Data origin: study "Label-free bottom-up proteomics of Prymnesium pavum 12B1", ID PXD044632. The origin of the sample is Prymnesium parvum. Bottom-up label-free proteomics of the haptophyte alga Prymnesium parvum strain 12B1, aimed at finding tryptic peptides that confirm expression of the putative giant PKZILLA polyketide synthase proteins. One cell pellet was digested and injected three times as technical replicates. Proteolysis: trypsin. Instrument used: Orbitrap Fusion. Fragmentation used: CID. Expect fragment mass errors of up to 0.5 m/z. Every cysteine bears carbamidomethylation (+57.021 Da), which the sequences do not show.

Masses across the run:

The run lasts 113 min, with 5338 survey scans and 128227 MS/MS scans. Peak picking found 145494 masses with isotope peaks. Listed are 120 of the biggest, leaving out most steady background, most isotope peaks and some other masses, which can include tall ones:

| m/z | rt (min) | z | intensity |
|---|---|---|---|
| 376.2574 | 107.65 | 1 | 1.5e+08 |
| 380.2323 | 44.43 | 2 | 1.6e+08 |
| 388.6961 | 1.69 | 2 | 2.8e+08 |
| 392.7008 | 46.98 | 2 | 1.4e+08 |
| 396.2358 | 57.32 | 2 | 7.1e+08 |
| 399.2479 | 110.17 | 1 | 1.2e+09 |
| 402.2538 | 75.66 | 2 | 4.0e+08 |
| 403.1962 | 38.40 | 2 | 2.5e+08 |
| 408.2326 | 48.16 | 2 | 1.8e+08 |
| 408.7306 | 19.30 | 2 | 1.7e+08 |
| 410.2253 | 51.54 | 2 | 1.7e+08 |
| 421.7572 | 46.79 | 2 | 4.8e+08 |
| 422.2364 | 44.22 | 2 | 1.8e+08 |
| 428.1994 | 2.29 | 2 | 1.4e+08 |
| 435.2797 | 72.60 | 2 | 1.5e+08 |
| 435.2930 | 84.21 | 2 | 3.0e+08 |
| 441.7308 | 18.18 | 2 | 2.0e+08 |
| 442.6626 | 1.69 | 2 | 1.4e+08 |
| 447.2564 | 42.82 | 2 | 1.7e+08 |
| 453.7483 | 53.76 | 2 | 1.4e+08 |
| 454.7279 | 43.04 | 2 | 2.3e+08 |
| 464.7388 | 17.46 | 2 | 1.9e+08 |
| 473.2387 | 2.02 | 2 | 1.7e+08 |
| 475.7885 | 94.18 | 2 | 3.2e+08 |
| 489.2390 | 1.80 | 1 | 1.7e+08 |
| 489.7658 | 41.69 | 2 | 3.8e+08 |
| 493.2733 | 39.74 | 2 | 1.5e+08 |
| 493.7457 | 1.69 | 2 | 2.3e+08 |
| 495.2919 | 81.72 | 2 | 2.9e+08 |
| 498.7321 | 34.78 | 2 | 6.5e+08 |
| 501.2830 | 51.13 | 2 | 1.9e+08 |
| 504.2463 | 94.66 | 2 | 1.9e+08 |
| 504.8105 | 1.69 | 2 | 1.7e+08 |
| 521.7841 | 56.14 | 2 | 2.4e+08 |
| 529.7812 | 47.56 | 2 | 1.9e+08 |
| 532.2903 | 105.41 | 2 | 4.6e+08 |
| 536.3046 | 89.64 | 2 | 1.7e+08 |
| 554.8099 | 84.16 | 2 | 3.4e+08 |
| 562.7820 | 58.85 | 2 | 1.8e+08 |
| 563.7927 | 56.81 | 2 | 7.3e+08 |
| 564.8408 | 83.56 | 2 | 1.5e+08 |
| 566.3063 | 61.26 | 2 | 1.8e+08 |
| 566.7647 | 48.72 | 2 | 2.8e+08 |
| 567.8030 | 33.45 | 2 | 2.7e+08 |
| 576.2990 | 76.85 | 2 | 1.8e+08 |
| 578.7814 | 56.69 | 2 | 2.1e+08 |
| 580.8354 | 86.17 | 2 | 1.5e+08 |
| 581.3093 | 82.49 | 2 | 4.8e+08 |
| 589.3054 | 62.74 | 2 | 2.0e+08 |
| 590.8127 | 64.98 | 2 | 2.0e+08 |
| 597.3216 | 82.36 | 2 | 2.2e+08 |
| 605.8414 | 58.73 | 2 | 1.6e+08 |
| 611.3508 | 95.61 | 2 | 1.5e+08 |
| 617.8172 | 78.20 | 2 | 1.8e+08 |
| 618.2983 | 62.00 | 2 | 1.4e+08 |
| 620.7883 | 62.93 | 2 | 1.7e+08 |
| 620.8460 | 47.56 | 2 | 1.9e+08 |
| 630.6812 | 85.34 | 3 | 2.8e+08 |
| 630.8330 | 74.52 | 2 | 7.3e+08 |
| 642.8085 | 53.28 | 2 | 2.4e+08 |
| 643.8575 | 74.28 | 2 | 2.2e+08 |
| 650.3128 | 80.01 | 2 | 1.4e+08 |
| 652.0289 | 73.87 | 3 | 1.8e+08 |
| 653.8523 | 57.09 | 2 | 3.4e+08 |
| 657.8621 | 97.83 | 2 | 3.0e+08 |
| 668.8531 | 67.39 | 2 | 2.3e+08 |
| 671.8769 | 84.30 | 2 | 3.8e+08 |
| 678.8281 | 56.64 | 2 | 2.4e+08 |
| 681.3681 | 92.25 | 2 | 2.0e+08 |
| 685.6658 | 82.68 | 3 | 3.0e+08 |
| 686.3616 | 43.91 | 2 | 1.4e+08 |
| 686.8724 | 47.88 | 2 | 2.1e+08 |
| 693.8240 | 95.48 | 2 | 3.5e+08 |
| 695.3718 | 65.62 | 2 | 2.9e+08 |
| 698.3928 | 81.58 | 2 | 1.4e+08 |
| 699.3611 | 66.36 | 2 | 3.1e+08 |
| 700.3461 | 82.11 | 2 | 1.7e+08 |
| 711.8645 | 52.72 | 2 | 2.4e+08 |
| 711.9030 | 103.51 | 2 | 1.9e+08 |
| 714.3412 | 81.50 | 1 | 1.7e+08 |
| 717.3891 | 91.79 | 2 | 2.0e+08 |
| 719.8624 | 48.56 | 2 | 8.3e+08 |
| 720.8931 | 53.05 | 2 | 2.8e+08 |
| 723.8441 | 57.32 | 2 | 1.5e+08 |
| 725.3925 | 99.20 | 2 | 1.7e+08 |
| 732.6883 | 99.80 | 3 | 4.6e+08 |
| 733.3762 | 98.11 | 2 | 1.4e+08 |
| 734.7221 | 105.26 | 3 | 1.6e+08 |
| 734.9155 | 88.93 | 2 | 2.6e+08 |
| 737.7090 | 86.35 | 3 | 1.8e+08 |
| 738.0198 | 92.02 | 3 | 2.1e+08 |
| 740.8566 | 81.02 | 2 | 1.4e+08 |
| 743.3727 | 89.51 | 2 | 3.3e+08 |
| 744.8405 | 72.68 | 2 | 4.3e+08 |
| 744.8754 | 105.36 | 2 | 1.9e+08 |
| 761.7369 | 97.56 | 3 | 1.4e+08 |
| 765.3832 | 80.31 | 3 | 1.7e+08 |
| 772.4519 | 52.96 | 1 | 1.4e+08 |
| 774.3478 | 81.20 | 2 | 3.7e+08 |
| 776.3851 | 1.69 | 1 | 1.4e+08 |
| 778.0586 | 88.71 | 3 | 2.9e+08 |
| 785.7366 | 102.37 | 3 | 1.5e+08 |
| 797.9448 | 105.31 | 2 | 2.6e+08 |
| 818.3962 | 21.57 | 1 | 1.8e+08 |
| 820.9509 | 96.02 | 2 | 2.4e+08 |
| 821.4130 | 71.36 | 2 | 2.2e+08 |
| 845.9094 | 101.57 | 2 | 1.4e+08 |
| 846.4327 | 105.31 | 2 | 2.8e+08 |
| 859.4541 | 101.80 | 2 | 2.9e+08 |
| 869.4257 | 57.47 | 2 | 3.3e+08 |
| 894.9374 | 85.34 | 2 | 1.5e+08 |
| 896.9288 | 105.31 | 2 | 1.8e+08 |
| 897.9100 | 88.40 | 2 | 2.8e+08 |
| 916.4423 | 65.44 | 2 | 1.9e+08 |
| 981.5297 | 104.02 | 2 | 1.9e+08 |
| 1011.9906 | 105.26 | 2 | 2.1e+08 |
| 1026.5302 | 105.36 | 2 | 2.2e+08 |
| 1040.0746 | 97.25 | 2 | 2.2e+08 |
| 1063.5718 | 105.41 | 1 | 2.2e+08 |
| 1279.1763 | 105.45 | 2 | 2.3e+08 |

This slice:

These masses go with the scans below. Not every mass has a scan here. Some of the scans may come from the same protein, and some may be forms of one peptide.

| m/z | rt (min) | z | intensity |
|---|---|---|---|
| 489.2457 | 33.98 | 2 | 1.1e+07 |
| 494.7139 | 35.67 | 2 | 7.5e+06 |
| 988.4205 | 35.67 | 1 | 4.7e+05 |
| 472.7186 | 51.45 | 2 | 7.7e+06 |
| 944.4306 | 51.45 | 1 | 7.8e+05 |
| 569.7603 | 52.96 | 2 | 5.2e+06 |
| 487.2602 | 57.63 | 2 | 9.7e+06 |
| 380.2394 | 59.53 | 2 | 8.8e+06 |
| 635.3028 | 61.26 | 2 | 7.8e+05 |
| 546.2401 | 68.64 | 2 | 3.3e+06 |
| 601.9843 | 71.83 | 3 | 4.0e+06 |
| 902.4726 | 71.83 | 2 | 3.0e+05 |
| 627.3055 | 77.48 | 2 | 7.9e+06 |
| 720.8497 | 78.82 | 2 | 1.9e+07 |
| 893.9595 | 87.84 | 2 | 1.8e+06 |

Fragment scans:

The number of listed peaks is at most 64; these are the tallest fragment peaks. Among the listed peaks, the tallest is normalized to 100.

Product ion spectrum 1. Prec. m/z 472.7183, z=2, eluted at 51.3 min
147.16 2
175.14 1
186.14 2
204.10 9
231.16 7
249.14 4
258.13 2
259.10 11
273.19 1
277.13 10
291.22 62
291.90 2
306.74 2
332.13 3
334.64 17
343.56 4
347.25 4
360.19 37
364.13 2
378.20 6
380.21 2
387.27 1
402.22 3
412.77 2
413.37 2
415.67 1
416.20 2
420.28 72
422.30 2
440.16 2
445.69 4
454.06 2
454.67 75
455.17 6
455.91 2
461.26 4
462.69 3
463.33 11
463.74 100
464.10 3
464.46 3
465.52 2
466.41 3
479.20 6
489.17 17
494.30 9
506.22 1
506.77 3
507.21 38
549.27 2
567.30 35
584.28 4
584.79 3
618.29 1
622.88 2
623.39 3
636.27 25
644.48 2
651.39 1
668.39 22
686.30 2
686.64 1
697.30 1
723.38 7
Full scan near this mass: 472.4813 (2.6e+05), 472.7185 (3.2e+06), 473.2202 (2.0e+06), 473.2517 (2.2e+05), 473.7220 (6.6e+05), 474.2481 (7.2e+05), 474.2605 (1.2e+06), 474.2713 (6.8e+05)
Sequence: EFTFESGK (prob. 99%)
From: V-type proton ATPase subunit C (AB1Y20_008614, A0AB34ITP9)
Ion assignments: 463.74 (p-H2O++), 420.28 (y4), 291.22 (y3), 507.21 (b4-H2O), 360.19 (b3-H2O), 567.30 (y5), 636.27 (b5-H2O), 668.39 (y6), 334.64 (y6++), 259.10 (b2-H2O), 277.13 (b2), 204.10 (y2), 723.38 (b6-H2O), 378.20 (b3), 249.14 (a2), 402.22 (y4-H2O)

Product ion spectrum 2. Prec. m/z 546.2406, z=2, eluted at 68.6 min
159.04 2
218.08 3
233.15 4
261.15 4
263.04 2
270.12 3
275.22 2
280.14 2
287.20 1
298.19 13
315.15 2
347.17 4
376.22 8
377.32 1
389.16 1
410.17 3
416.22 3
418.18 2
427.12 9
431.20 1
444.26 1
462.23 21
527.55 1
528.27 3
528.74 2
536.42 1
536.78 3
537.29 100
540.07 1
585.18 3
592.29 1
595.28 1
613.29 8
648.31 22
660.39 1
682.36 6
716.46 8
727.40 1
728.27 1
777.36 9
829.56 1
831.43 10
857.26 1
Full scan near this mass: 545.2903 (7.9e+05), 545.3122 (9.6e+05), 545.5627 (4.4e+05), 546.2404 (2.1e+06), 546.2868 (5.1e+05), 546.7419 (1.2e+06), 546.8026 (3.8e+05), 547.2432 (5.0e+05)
Sequence: QWEWDEAK (prob. 99%)
From: V-type proton ATPase subunit C (AB1Y20_008614, A0AB34ITP9)
Ion assignments: 537.29 (p-H2O++), 648.31 (y5), 462.23 (y4), 298.19 (b2-NH3), 777.36 (y6), 427.12 (b3-NH3), 613.29 (b4-NH3), 347.17 (y3), 416.22 (a3), 218.08 (y2), 315.15 (b2)

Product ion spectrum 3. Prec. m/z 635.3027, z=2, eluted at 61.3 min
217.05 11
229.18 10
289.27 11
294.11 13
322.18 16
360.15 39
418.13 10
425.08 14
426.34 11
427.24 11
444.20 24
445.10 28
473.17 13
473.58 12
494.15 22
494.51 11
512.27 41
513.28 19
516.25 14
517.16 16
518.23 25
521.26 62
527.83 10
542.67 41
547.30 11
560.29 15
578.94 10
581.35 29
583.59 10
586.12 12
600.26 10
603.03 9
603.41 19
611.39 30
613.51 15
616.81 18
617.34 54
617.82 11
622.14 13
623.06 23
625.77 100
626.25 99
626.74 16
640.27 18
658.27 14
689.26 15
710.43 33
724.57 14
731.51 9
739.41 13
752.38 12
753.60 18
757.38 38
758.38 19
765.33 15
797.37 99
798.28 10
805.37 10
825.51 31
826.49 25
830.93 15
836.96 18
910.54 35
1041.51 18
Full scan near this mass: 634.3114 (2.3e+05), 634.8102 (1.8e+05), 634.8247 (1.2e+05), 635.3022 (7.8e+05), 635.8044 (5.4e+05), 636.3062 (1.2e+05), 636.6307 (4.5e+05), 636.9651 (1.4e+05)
Sequence: IDMLSESTVM[+15.9949]K (prob. 99%)
From: V-type proton ATPase subunit C (AB1Y20_008614, A0AB34ITP9)
Ion assignments: 626.25 (p-H2O++), 797.37 (y7), 521.26 (y9++), 360.15 (b3), 910.54 (y8), 710.43 (y6), 581.35 (y5), 494.15 (y4), 1041.51 (y9), 560.29 (b5), 689.26 (b6), 294.11 (y2), 473.17 (b4), 578.94 (y10++), 798.28 (y7 M+1), 229.18 (b2)

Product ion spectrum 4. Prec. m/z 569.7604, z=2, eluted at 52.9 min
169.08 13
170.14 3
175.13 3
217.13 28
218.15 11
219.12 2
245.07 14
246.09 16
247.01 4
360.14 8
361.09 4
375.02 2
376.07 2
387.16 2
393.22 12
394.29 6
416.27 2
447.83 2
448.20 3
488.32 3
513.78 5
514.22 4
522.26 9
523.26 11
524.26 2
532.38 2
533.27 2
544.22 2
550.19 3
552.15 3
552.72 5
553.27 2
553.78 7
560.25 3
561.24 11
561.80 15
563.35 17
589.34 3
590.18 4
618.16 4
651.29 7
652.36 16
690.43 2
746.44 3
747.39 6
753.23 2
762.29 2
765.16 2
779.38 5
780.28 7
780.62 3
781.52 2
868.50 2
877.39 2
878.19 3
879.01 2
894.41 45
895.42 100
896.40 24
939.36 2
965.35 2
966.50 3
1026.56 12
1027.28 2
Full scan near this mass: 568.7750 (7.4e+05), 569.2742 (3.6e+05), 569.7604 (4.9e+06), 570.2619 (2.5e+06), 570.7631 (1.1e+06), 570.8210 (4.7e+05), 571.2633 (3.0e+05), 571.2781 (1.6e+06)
Sequence: IMDQEEFAR (prob. 99%)
From: V-type proton ATPase subunit C (AB1Y20_008614, A0AB34ITP9)
Ion assignments: 894.41 (y7), 217.13 (a2), 246.09 (y2), 245.07 (b2), 393.22 (y3), 522.26 (y4), 360.14 (b3), 651.29 (y5), 779.38 (y6), 488.32 (b4), 175.13 (y1), 762.29 (y6-NH3), 447.83 (y7++), 877.39 (y7-NH3)

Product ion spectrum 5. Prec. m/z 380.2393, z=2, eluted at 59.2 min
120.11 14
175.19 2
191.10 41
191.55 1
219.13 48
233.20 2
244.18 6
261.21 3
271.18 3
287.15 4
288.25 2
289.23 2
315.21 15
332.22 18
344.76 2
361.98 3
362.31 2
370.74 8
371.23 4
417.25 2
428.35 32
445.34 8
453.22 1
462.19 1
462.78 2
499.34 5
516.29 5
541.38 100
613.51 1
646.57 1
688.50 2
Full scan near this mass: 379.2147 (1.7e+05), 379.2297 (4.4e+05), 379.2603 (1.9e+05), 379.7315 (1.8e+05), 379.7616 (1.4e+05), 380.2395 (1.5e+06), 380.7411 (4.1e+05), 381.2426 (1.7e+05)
Sequence: AFILAPK (prob. 99%)
From: V-type proton ATPase subunit C (AB1Y20_008614, A0AB34ITP9)
Ion assignments: 541.38 (y5), 219.13 (b2), 191.10 (a2), 428.35 (y4), 332.22 (b3), 315.21 (y3), 120.11 (immonium F), 445.34 (b4), 244.18 (y2), 516.29 (b5), 499.34 (b5-NH3), 371.23 (p-H2O++), 271.18 (y5++), 417.25 (a4)

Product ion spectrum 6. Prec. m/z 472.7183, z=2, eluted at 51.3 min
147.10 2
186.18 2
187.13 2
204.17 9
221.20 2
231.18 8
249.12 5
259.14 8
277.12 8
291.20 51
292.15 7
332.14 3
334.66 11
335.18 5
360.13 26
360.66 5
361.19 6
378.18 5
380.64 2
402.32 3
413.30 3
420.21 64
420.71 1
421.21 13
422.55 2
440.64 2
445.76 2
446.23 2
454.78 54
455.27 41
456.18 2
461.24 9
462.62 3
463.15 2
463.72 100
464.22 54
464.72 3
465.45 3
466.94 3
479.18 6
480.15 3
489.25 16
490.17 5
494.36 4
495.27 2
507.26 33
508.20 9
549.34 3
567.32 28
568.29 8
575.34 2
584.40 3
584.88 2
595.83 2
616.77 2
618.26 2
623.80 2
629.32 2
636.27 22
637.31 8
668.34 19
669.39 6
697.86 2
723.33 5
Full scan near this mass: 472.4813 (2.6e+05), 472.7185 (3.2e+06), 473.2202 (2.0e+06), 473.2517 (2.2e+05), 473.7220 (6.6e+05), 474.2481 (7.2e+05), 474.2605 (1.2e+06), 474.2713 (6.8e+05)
The same precursor as scan 1 and at about the same time. Recurring here: that scan's b2, b3, y2, y3, y4, y5, y6 and y6++.
Sequence: EFTFESGK (prob. 99%)
From: V-type proton ATPase subunit C (AB1Y20_008614, A0AB34ITP9)
Ion assignments: 463.72 (p-H2O++), 420.21 (y4), 291.20 (y3), 507.26 (b4-H2O), 567.32 (y5), 360.13 (b3-H2O), 636.27 (b5-H2O), 668.34 (y6), 334.66 (y6++), 204.17 (y2), 508.20 (b4-H2O M+1), 568.29 (y5 M+1), 259.14 (b2-H2O), 277.12 (b2), 637.31 (b5-H2O M+1), 669.39 (y6 M+1), 249.12 (a2), 723.33 (b6-H2O), 378.18 (b3), 549.34 (y5-H2O), 147.10 (y1)

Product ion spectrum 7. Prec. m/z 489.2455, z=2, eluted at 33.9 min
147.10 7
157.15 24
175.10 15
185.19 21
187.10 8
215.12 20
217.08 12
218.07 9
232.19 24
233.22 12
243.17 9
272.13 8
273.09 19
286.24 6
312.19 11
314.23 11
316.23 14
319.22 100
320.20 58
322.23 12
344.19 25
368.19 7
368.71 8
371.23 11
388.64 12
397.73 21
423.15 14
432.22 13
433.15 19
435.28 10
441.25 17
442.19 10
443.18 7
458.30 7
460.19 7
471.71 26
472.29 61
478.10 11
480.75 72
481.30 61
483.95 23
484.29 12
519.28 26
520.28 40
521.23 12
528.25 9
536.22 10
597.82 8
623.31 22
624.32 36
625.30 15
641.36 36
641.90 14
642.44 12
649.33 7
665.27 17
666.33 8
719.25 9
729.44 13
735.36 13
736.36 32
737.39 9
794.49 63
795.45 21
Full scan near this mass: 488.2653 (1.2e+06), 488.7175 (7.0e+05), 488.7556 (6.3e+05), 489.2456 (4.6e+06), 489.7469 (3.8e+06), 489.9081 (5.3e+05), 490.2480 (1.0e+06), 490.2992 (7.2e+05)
Sequence: ELSESISGR (prob. 99%)
From: V-type proton ATPase subunit C (AB1Y20_008614, A0AB34ITP9)
Ion assignments: 319.22 (y3), 641.36 (b6-H2O), 519.28 (y5), 157.15 (y1-H2O), 232.19 (y2), 215.12 (a2 or y2-NH3), 441.25 (b4-H2O), 175.10 (y1), 735.36 (y7), 432.22 (y4), 312.19 (b3-H2O), 243.17 (b2), 528.25 (b5-H2O), 368.19 (y7++)

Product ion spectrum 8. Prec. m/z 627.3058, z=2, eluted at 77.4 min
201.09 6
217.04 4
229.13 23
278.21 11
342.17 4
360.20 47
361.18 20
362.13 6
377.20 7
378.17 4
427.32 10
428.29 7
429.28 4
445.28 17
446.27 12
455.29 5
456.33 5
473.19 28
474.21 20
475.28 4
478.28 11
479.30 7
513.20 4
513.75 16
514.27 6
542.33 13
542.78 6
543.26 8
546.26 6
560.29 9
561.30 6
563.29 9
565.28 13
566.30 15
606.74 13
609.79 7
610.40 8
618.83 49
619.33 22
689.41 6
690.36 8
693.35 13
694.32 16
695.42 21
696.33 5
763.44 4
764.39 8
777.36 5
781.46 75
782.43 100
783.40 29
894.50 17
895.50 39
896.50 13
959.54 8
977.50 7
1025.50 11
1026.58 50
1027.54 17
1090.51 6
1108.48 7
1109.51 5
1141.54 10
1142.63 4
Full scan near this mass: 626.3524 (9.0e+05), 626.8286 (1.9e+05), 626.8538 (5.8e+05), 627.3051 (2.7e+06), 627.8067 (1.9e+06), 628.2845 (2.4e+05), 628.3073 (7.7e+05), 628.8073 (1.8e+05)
Compared with scan 3, the neutral mass is about 15.99 Da lighter. Shared peaks include that scan's b2, b3, b4, b5 and b6. Shifted by that mass: that scan's y2 to 278.21, y4 to 478.28, y5 to 565.28, y6 to 694.32, y7 to 781.46.
Sequence: IDMLSESTVMK (prob. 99%)
From: V-type proton ATPase subunit C (AB1Y20_008614, A0AB34ITP9)
Ion assignments: 781.46 (y7), 360.20 (b3), 473.19 (b4), 229.13 (b2), 445.28 (a4), 894.50 (y8), 694.32 (y6), 513.75 (y9++), 565.28 (y5), 542.33 (b5-H2O), 478.28 (y4), 278.21 (y2), 1025.50 (y9), 560.29 (b5), 764.39 (y7-NH3), 377.20 (y3), 689.41 (b6), 1090.51 (b10-NH3), 201.09 (a2), 455.29 (b4-H2O), 342.17 (b3-H2O), 763.44 (y7-H2O)

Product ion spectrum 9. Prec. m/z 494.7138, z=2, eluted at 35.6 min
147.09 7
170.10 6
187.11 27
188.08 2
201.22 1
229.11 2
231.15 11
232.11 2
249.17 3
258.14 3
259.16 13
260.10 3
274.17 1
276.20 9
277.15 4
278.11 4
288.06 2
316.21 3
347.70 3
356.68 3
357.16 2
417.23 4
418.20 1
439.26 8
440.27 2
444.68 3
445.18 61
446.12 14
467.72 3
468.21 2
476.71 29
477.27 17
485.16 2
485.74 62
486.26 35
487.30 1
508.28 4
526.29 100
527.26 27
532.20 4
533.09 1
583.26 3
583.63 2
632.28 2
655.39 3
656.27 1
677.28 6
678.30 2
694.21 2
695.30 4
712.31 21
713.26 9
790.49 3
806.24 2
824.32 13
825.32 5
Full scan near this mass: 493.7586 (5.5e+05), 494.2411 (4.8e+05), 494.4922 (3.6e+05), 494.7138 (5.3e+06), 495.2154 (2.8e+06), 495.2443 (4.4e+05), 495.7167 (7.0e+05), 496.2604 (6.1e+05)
Sequence: EFGESYEK (prob. 99%)
From: V-type proton ATPase subunit C (AB1Y20_008614, A0AB34ITP9)
Ion assignments: 526.29 (y4), 485.74 (p-H2O++), 445.18 (b4-H2O), 527.26 (y4 M+1), 712.31 (y6), 446.12 (b4-H2O M+1), 824.32 (b7-H2O), 259.16 (b2-H2O or y2-NH3), 276.20 (y2), 439.26 (y3), 147.09 (y1), 532.20 (b5-H2O), 508.28 (y4-H2O), 277.15 (b2), 655.39 (y5), 316.21 (b3-H2O), 249.17 (a2), 356.68 (y6++), 258.14 (y2-H2O), 440.27 (y3 M+1), 656.27 (y5 M+1), 533.09 (b5-H2O M+1)

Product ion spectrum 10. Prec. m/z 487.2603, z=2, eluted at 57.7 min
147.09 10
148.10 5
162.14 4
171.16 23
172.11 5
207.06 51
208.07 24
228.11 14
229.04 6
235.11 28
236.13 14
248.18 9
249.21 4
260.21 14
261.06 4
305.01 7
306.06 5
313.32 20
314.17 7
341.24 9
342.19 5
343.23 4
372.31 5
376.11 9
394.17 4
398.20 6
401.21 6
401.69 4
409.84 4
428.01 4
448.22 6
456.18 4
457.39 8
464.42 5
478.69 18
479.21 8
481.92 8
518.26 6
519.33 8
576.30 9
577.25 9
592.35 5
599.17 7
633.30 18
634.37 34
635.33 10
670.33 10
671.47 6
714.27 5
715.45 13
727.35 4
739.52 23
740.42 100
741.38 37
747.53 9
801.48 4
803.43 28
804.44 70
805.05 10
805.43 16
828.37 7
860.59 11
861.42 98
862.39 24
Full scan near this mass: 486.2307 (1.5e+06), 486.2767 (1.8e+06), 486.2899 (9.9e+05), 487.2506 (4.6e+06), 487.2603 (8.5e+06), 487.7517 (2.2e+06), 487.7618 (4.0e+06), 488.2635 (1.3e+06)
Sequence: IGGLDEELK (prob. 90%)
From: V-type proton ATPase subunit C (AB1Y20_008614, A0AB34ITP9)
Ion assignments: 803.43 (y7), 171.16 (b2), 633.30 (y5), 260.21 (y2), 228.11 (b3), 860.59 (y8), 147.09 (y1), 341.24 (b4), 518.26 (y4), 714.27 (b7), 372.31 (y3-NH3), 456.18 (b5)

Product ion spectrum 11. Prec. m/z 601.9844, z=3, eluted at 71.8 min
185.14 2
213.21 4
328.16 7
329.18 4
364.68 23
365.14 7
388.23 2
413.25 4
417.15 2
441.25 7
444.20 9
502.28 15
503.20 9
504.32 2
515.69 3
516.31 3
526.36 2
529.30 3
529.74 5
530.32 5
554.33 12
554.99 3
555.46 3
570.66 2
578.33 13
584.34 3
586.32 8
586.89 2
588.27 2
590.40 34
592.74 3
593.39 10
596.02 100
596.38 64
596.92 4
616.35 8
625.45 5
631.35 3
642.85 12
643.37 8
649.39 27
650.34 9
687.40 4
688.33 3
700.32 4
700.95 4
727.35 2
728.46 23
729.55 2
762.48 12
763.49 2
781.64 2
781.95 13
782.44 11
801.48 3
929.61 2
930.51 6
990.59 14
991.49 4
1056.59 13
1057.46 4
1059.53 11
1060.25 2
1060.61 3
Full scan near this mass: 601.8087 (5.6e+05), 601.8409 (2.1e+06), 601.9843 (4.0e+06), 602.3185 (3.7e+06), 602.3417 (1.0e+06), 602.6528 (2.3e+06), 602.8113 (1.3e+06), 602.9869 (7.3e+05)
Sequence: QLYDLKGEEPTINGVK (prob. 99%)
From: V-type proton ATPase subunit C (AB1Y20_008614, A0AB34ITP9)
Ion assignments: 596.02 (p-H2O+++), 728.46 (y7), 364.68 (y7++), 502.28 (b4-H2O), 781.95 (y14++), 578.33 (b10-H2O++), 642.85 (y12++), 1059.53 (b9-NH3), 586.32 (y11++), 616.35 (b5-NH3), 530.32 (y5), 700.32 (y13++), 631.35 (y6), 801.48 (b7-NH3), 729.55 (y7 M+1), 417.15 (y4), 388.23 (b3-NH3)

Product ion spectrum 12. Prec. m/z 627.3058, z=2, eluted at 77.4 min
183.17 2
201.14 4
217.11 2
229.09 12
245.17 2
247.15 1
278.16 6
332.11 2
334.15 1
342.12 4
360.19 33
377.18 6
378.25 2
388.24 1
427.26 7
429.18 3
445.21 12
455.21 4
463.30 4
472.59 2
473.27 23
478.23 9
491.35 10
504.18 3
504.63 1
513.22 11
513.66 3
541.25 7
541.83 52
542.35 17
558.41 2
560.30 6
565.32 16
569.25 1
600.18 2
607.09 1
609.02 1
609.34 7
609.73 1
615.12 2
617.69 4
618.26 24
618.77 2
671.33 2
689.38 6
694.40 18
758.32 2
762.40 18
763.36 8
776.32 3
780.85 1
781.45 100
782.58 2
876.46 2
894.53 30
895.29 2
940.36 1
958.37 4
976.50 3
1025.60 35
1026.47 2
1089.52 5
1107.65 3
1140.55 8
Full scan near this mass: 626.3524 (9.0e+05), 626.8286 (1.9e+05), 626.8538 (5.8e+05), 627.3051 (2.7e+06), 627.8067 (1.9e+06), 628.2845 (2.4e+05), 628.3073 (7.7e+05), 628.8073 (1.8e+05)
The same precursor as scan 8 and at about the same time. The peaks in common include that scan's y2, y3, y4, y5, y6, y7, y8 and y9.
Sequence: IDMLSESTVMK (prob. 99%)
From: V-type proton ATPase subunit C (AB1Y20_008614, A0AB34ITP9)
Ion assignments: 781.45 (y7), 1025.60 (y9), 360.19 (b3), 894.53 (y8), 618.26 (p-H2O++), 473.27 (b4), 694.40 (y6), 542.35 (b5-H2O), 565.32 (y5), 229.09 (b2), 445.21 (a4), 513.22 (y9++), 478.23 (y4), 1140.55 (y10), 560.30 (b5), 278.16 (y2), 689.38 (b6), 377.18 (y3), 1089.52 (b10-H2O), 958.37 (b9-H2O), 342.12 (b3-H2O), 455.21 (b4-H2O), 201.14 (a2), 976.50 (b9), 1107.65 (b10), 776.32 (b7), 758.32 (b7-H2O), 671.33 (b6-H2O), 378.25 (y3 M+1), 782.58 (y7 M+1), 1026.47 (y9 M+1)

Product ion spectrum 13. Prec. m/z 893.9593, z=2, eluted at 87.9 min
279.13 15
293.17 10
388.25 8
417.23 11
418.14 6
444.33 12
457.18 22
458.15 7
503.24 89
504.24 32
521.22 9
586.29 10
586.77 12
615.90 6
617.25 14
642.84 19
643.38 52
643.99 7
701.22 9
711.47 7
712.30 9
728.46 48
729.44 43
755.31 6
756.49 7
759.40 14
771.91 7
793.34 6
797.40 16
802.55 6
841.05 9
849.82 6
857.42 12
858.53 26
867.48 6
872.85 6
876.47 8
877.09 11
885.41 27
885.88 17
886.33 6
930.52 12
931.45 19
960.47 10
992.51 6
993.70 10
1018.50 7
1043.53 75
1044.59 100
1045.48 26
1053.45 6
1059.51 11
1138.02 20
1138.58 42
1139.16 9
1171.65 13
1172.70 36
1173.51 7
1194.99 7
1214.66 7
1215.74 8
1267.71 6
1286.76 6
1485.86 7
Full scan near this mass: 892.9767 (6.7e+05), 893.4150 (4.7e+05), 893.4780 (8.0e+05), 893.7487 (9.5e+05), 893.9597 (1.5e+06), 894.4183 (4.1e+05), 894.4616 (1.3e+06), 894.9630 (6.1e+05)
Relative to scan 11, the neutral mass is about 17.03 Da lighter. Recurring here: that scan's y4, y7, y11++ and y12++.
Sequence: [-17.0265]-QLYDLKGEEPTINGVK (prob. 90%)
From: V-type proton ATPase subunit C (AB1Y20_008614, A0AB34ITP9)
Ion assignments: 503.24 (b4), 1043.53 (y10), 728.46 (y7), 1138.58 (b10-H2O), 504.24 (b4 M+1), 642.84 (y12++), 1171.65 (y11), 930.52 (b8), 857.42 (y8), 1059.51 (b9), 417.23 (y4), 586.29 (y11++), 388.25 (b3), 711.47 (y7-NH3), 1267.71 (y12-NH3)

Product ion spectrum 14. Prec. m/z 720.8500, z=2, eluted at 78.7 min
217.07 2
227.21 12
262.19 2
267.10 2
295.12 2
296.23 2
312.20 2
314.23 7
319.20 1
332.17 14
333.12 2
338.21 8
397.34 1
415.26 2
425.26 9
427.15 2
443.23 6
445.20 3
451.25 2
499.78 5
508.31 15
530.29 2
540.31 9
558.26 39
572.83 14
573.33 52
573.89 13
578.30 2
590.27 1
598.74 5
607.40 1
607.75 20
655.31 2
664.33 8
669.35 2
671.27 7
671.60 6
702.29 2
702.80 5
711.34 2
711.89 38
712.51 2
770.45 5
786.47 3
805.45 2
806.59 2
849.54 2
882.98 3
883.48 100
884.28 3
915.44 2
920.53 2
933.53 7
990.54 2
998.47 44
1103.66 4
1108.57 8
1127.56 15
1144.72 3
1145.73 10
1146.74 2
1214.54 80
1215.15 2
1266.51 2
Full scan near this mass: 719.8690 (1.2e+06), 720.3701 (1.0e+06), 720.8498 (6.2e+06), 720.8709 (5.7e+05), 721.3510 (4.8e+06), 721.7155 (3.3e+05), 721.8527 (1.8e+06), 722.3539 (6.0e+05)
Sequence: LLSEDPDYGLYR (prob. 99%)
From: V-type proton ATPase subunit C (AB1Y20_008614, A0AB34ITP9)
Ion assignments: 883.48 (y7), 1214.54 (y10), 998.47 (y8), 558.26 (b5), 711.89 (p-H2O++), 607.75 (y10++), 508.31 (y4), 1127.56 (y9), 227.21 (b2), 425.26 (b4-H2O), 540.31 (b5-H2O), 338.21 (y2), 664.33 (y11++), 671.27 (y5), 933.53 (b8), 314.23 (b3), 443.23 (b4), 499.78 (y8++), 598.74 (y10-H2O++), 770.45 (b7), 1103.66 (b10), 786.47 (y6), 884.28 (y7 M+1), 296.23 (b3-H2O), 451.25 (y3), 415.26 (a4), 655.31 (b6), 990.54 (b9), 915.44 (b8-H2O)

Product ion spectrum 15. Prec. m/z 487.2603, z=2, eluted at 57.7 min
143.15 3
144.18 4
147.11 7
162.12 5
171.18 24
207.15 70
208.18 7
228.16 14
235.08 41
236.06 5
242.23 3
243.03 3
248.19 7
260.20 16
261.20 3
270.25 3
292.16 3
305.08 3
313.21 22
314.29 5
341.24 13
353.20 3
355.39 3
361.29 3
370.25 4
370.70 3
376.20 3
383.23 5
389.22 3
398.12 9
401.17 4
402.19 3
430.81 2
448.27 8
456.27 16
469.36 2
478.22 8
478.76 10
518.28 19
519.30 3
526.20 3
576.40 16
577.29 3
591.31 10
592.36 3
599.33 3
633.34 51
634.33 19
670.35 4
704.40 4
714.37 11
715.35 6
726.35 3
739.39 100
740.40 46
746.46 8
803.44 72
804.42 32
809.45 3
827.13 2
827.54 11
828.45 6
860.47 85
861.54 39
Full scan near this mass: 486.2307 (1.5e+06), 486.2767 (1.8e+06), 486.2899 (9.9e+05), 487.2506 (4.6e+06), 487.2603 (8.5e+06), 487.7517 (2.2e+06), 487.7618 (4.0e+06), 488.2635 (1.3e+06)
Same precursor as scan 10 and at about the same time. The peaks in common include scan 10's b5, b7, y1, y2, y4, y5, y7 and y8.
Sequence: IGGLDEELK (prob. 99%)
From: V-type proton ATPase subunit C (AB1Y20_008614, A0AB34ITP9)
Ion assignments: 860.47 (y8), 803.44 (y7), 633.34 (y5), 861.54 (y8 M+1), 804.42 (y7 M+1), 171.18 (b2), 313.21 (a4), 634.33 (y5 M+1), 518.28 (y4), 260.20 (y2), 456.27 (b5), 228.16 (b3), 341.24 (b4), 827.54 (b8), 714.37 (b7), 746.46 (y6), 147.11 (y1), 715.35 (b7 M+1), 828.45 (b8 M+1), 143.15 (a2), 519.30 (y4 M+1), 389.22 (y3), 809.45 (b8-H2O), 242.23 (y2-H2O), 430.81 (y8++)

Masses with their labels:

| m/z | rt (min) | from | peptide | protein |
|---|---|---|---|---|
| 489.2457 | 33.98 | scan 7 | ELSESISGR | V-type proton ATPase subunit C (A0AB34ITP9) |
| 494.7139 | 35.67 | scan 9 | EFGESYEK | V-type proton ATPase subunit C (A0AB34ITP9) |
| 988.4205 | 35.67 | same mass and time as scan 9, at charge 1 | EFGESYEK | V-type proton ATPase subunit C (A0AB34ITP9) |
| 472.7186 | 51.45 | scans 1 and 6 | EFTFESGK | V-type proton ATPase subunit C (A0AB34ITP9) |
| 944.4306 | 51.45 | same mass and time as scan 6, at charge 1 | EFTFESGK | V-type proton ATPase subunit C (A0AB34ITP9) |
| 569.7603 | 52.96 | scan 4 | IMDQEEFAR | V-type proton ATPase subunit C (A0AB34ITP9) |
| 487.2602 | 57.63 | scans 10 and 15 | IGGLDEELK | V-type proton ATPase subunit C (A0AB34ITP9) |
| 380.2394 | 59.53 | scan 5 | AFILAPK | V-type proton ATPase subunit C (A0AB34ITP9) |
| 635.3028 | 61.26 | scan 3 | IDMLSESTVM[+15.9949]K | V-type proton ATPase subunit C (A0AB34ITP9) |
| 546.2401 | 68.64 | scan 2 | QWEWDEAK | V-type proton ATPase subunit C (A0AB34ITP9) |
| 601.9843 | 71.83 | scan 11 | QLYDLKGEEPTINGVK | V-type proton ATPase subunit C (A0AB34ITP9) |
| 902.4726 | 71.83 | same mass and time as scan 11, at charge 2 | QLYDLKGEEPTINGVK | V-type proton ATPase subunit C (A0AB34ITP9) |
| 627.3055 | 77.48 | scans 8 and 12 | IDMLSESTVMK | V-type proton ATPase subunit C (A0AB34ITP9) |
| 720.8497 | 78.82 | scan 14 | LLSEDPDYGLYR | V-type proton ATPase subunit C (A0AB34ITP9) |
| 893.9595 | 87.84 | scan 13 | [-17.0265]-QLYDLKGEEPTINGVK | V-type proton ATPase subunit C (A0AB34ITP9) |

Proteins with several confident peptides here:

- Scans 1, 2, 3, 4, 5, 6, 7, 8, 9, 10, 11, 12, 13, 14 and 15: 10 peptides of V-type proton ATPase subunit C (AB1Y20_008614, A0AB34ITP9). These scans cover residues 61-71, 75-90, 98-105, 114-131, 189-196, 208-219, 243-250, 259-267 and 318-324 of its 378 residues.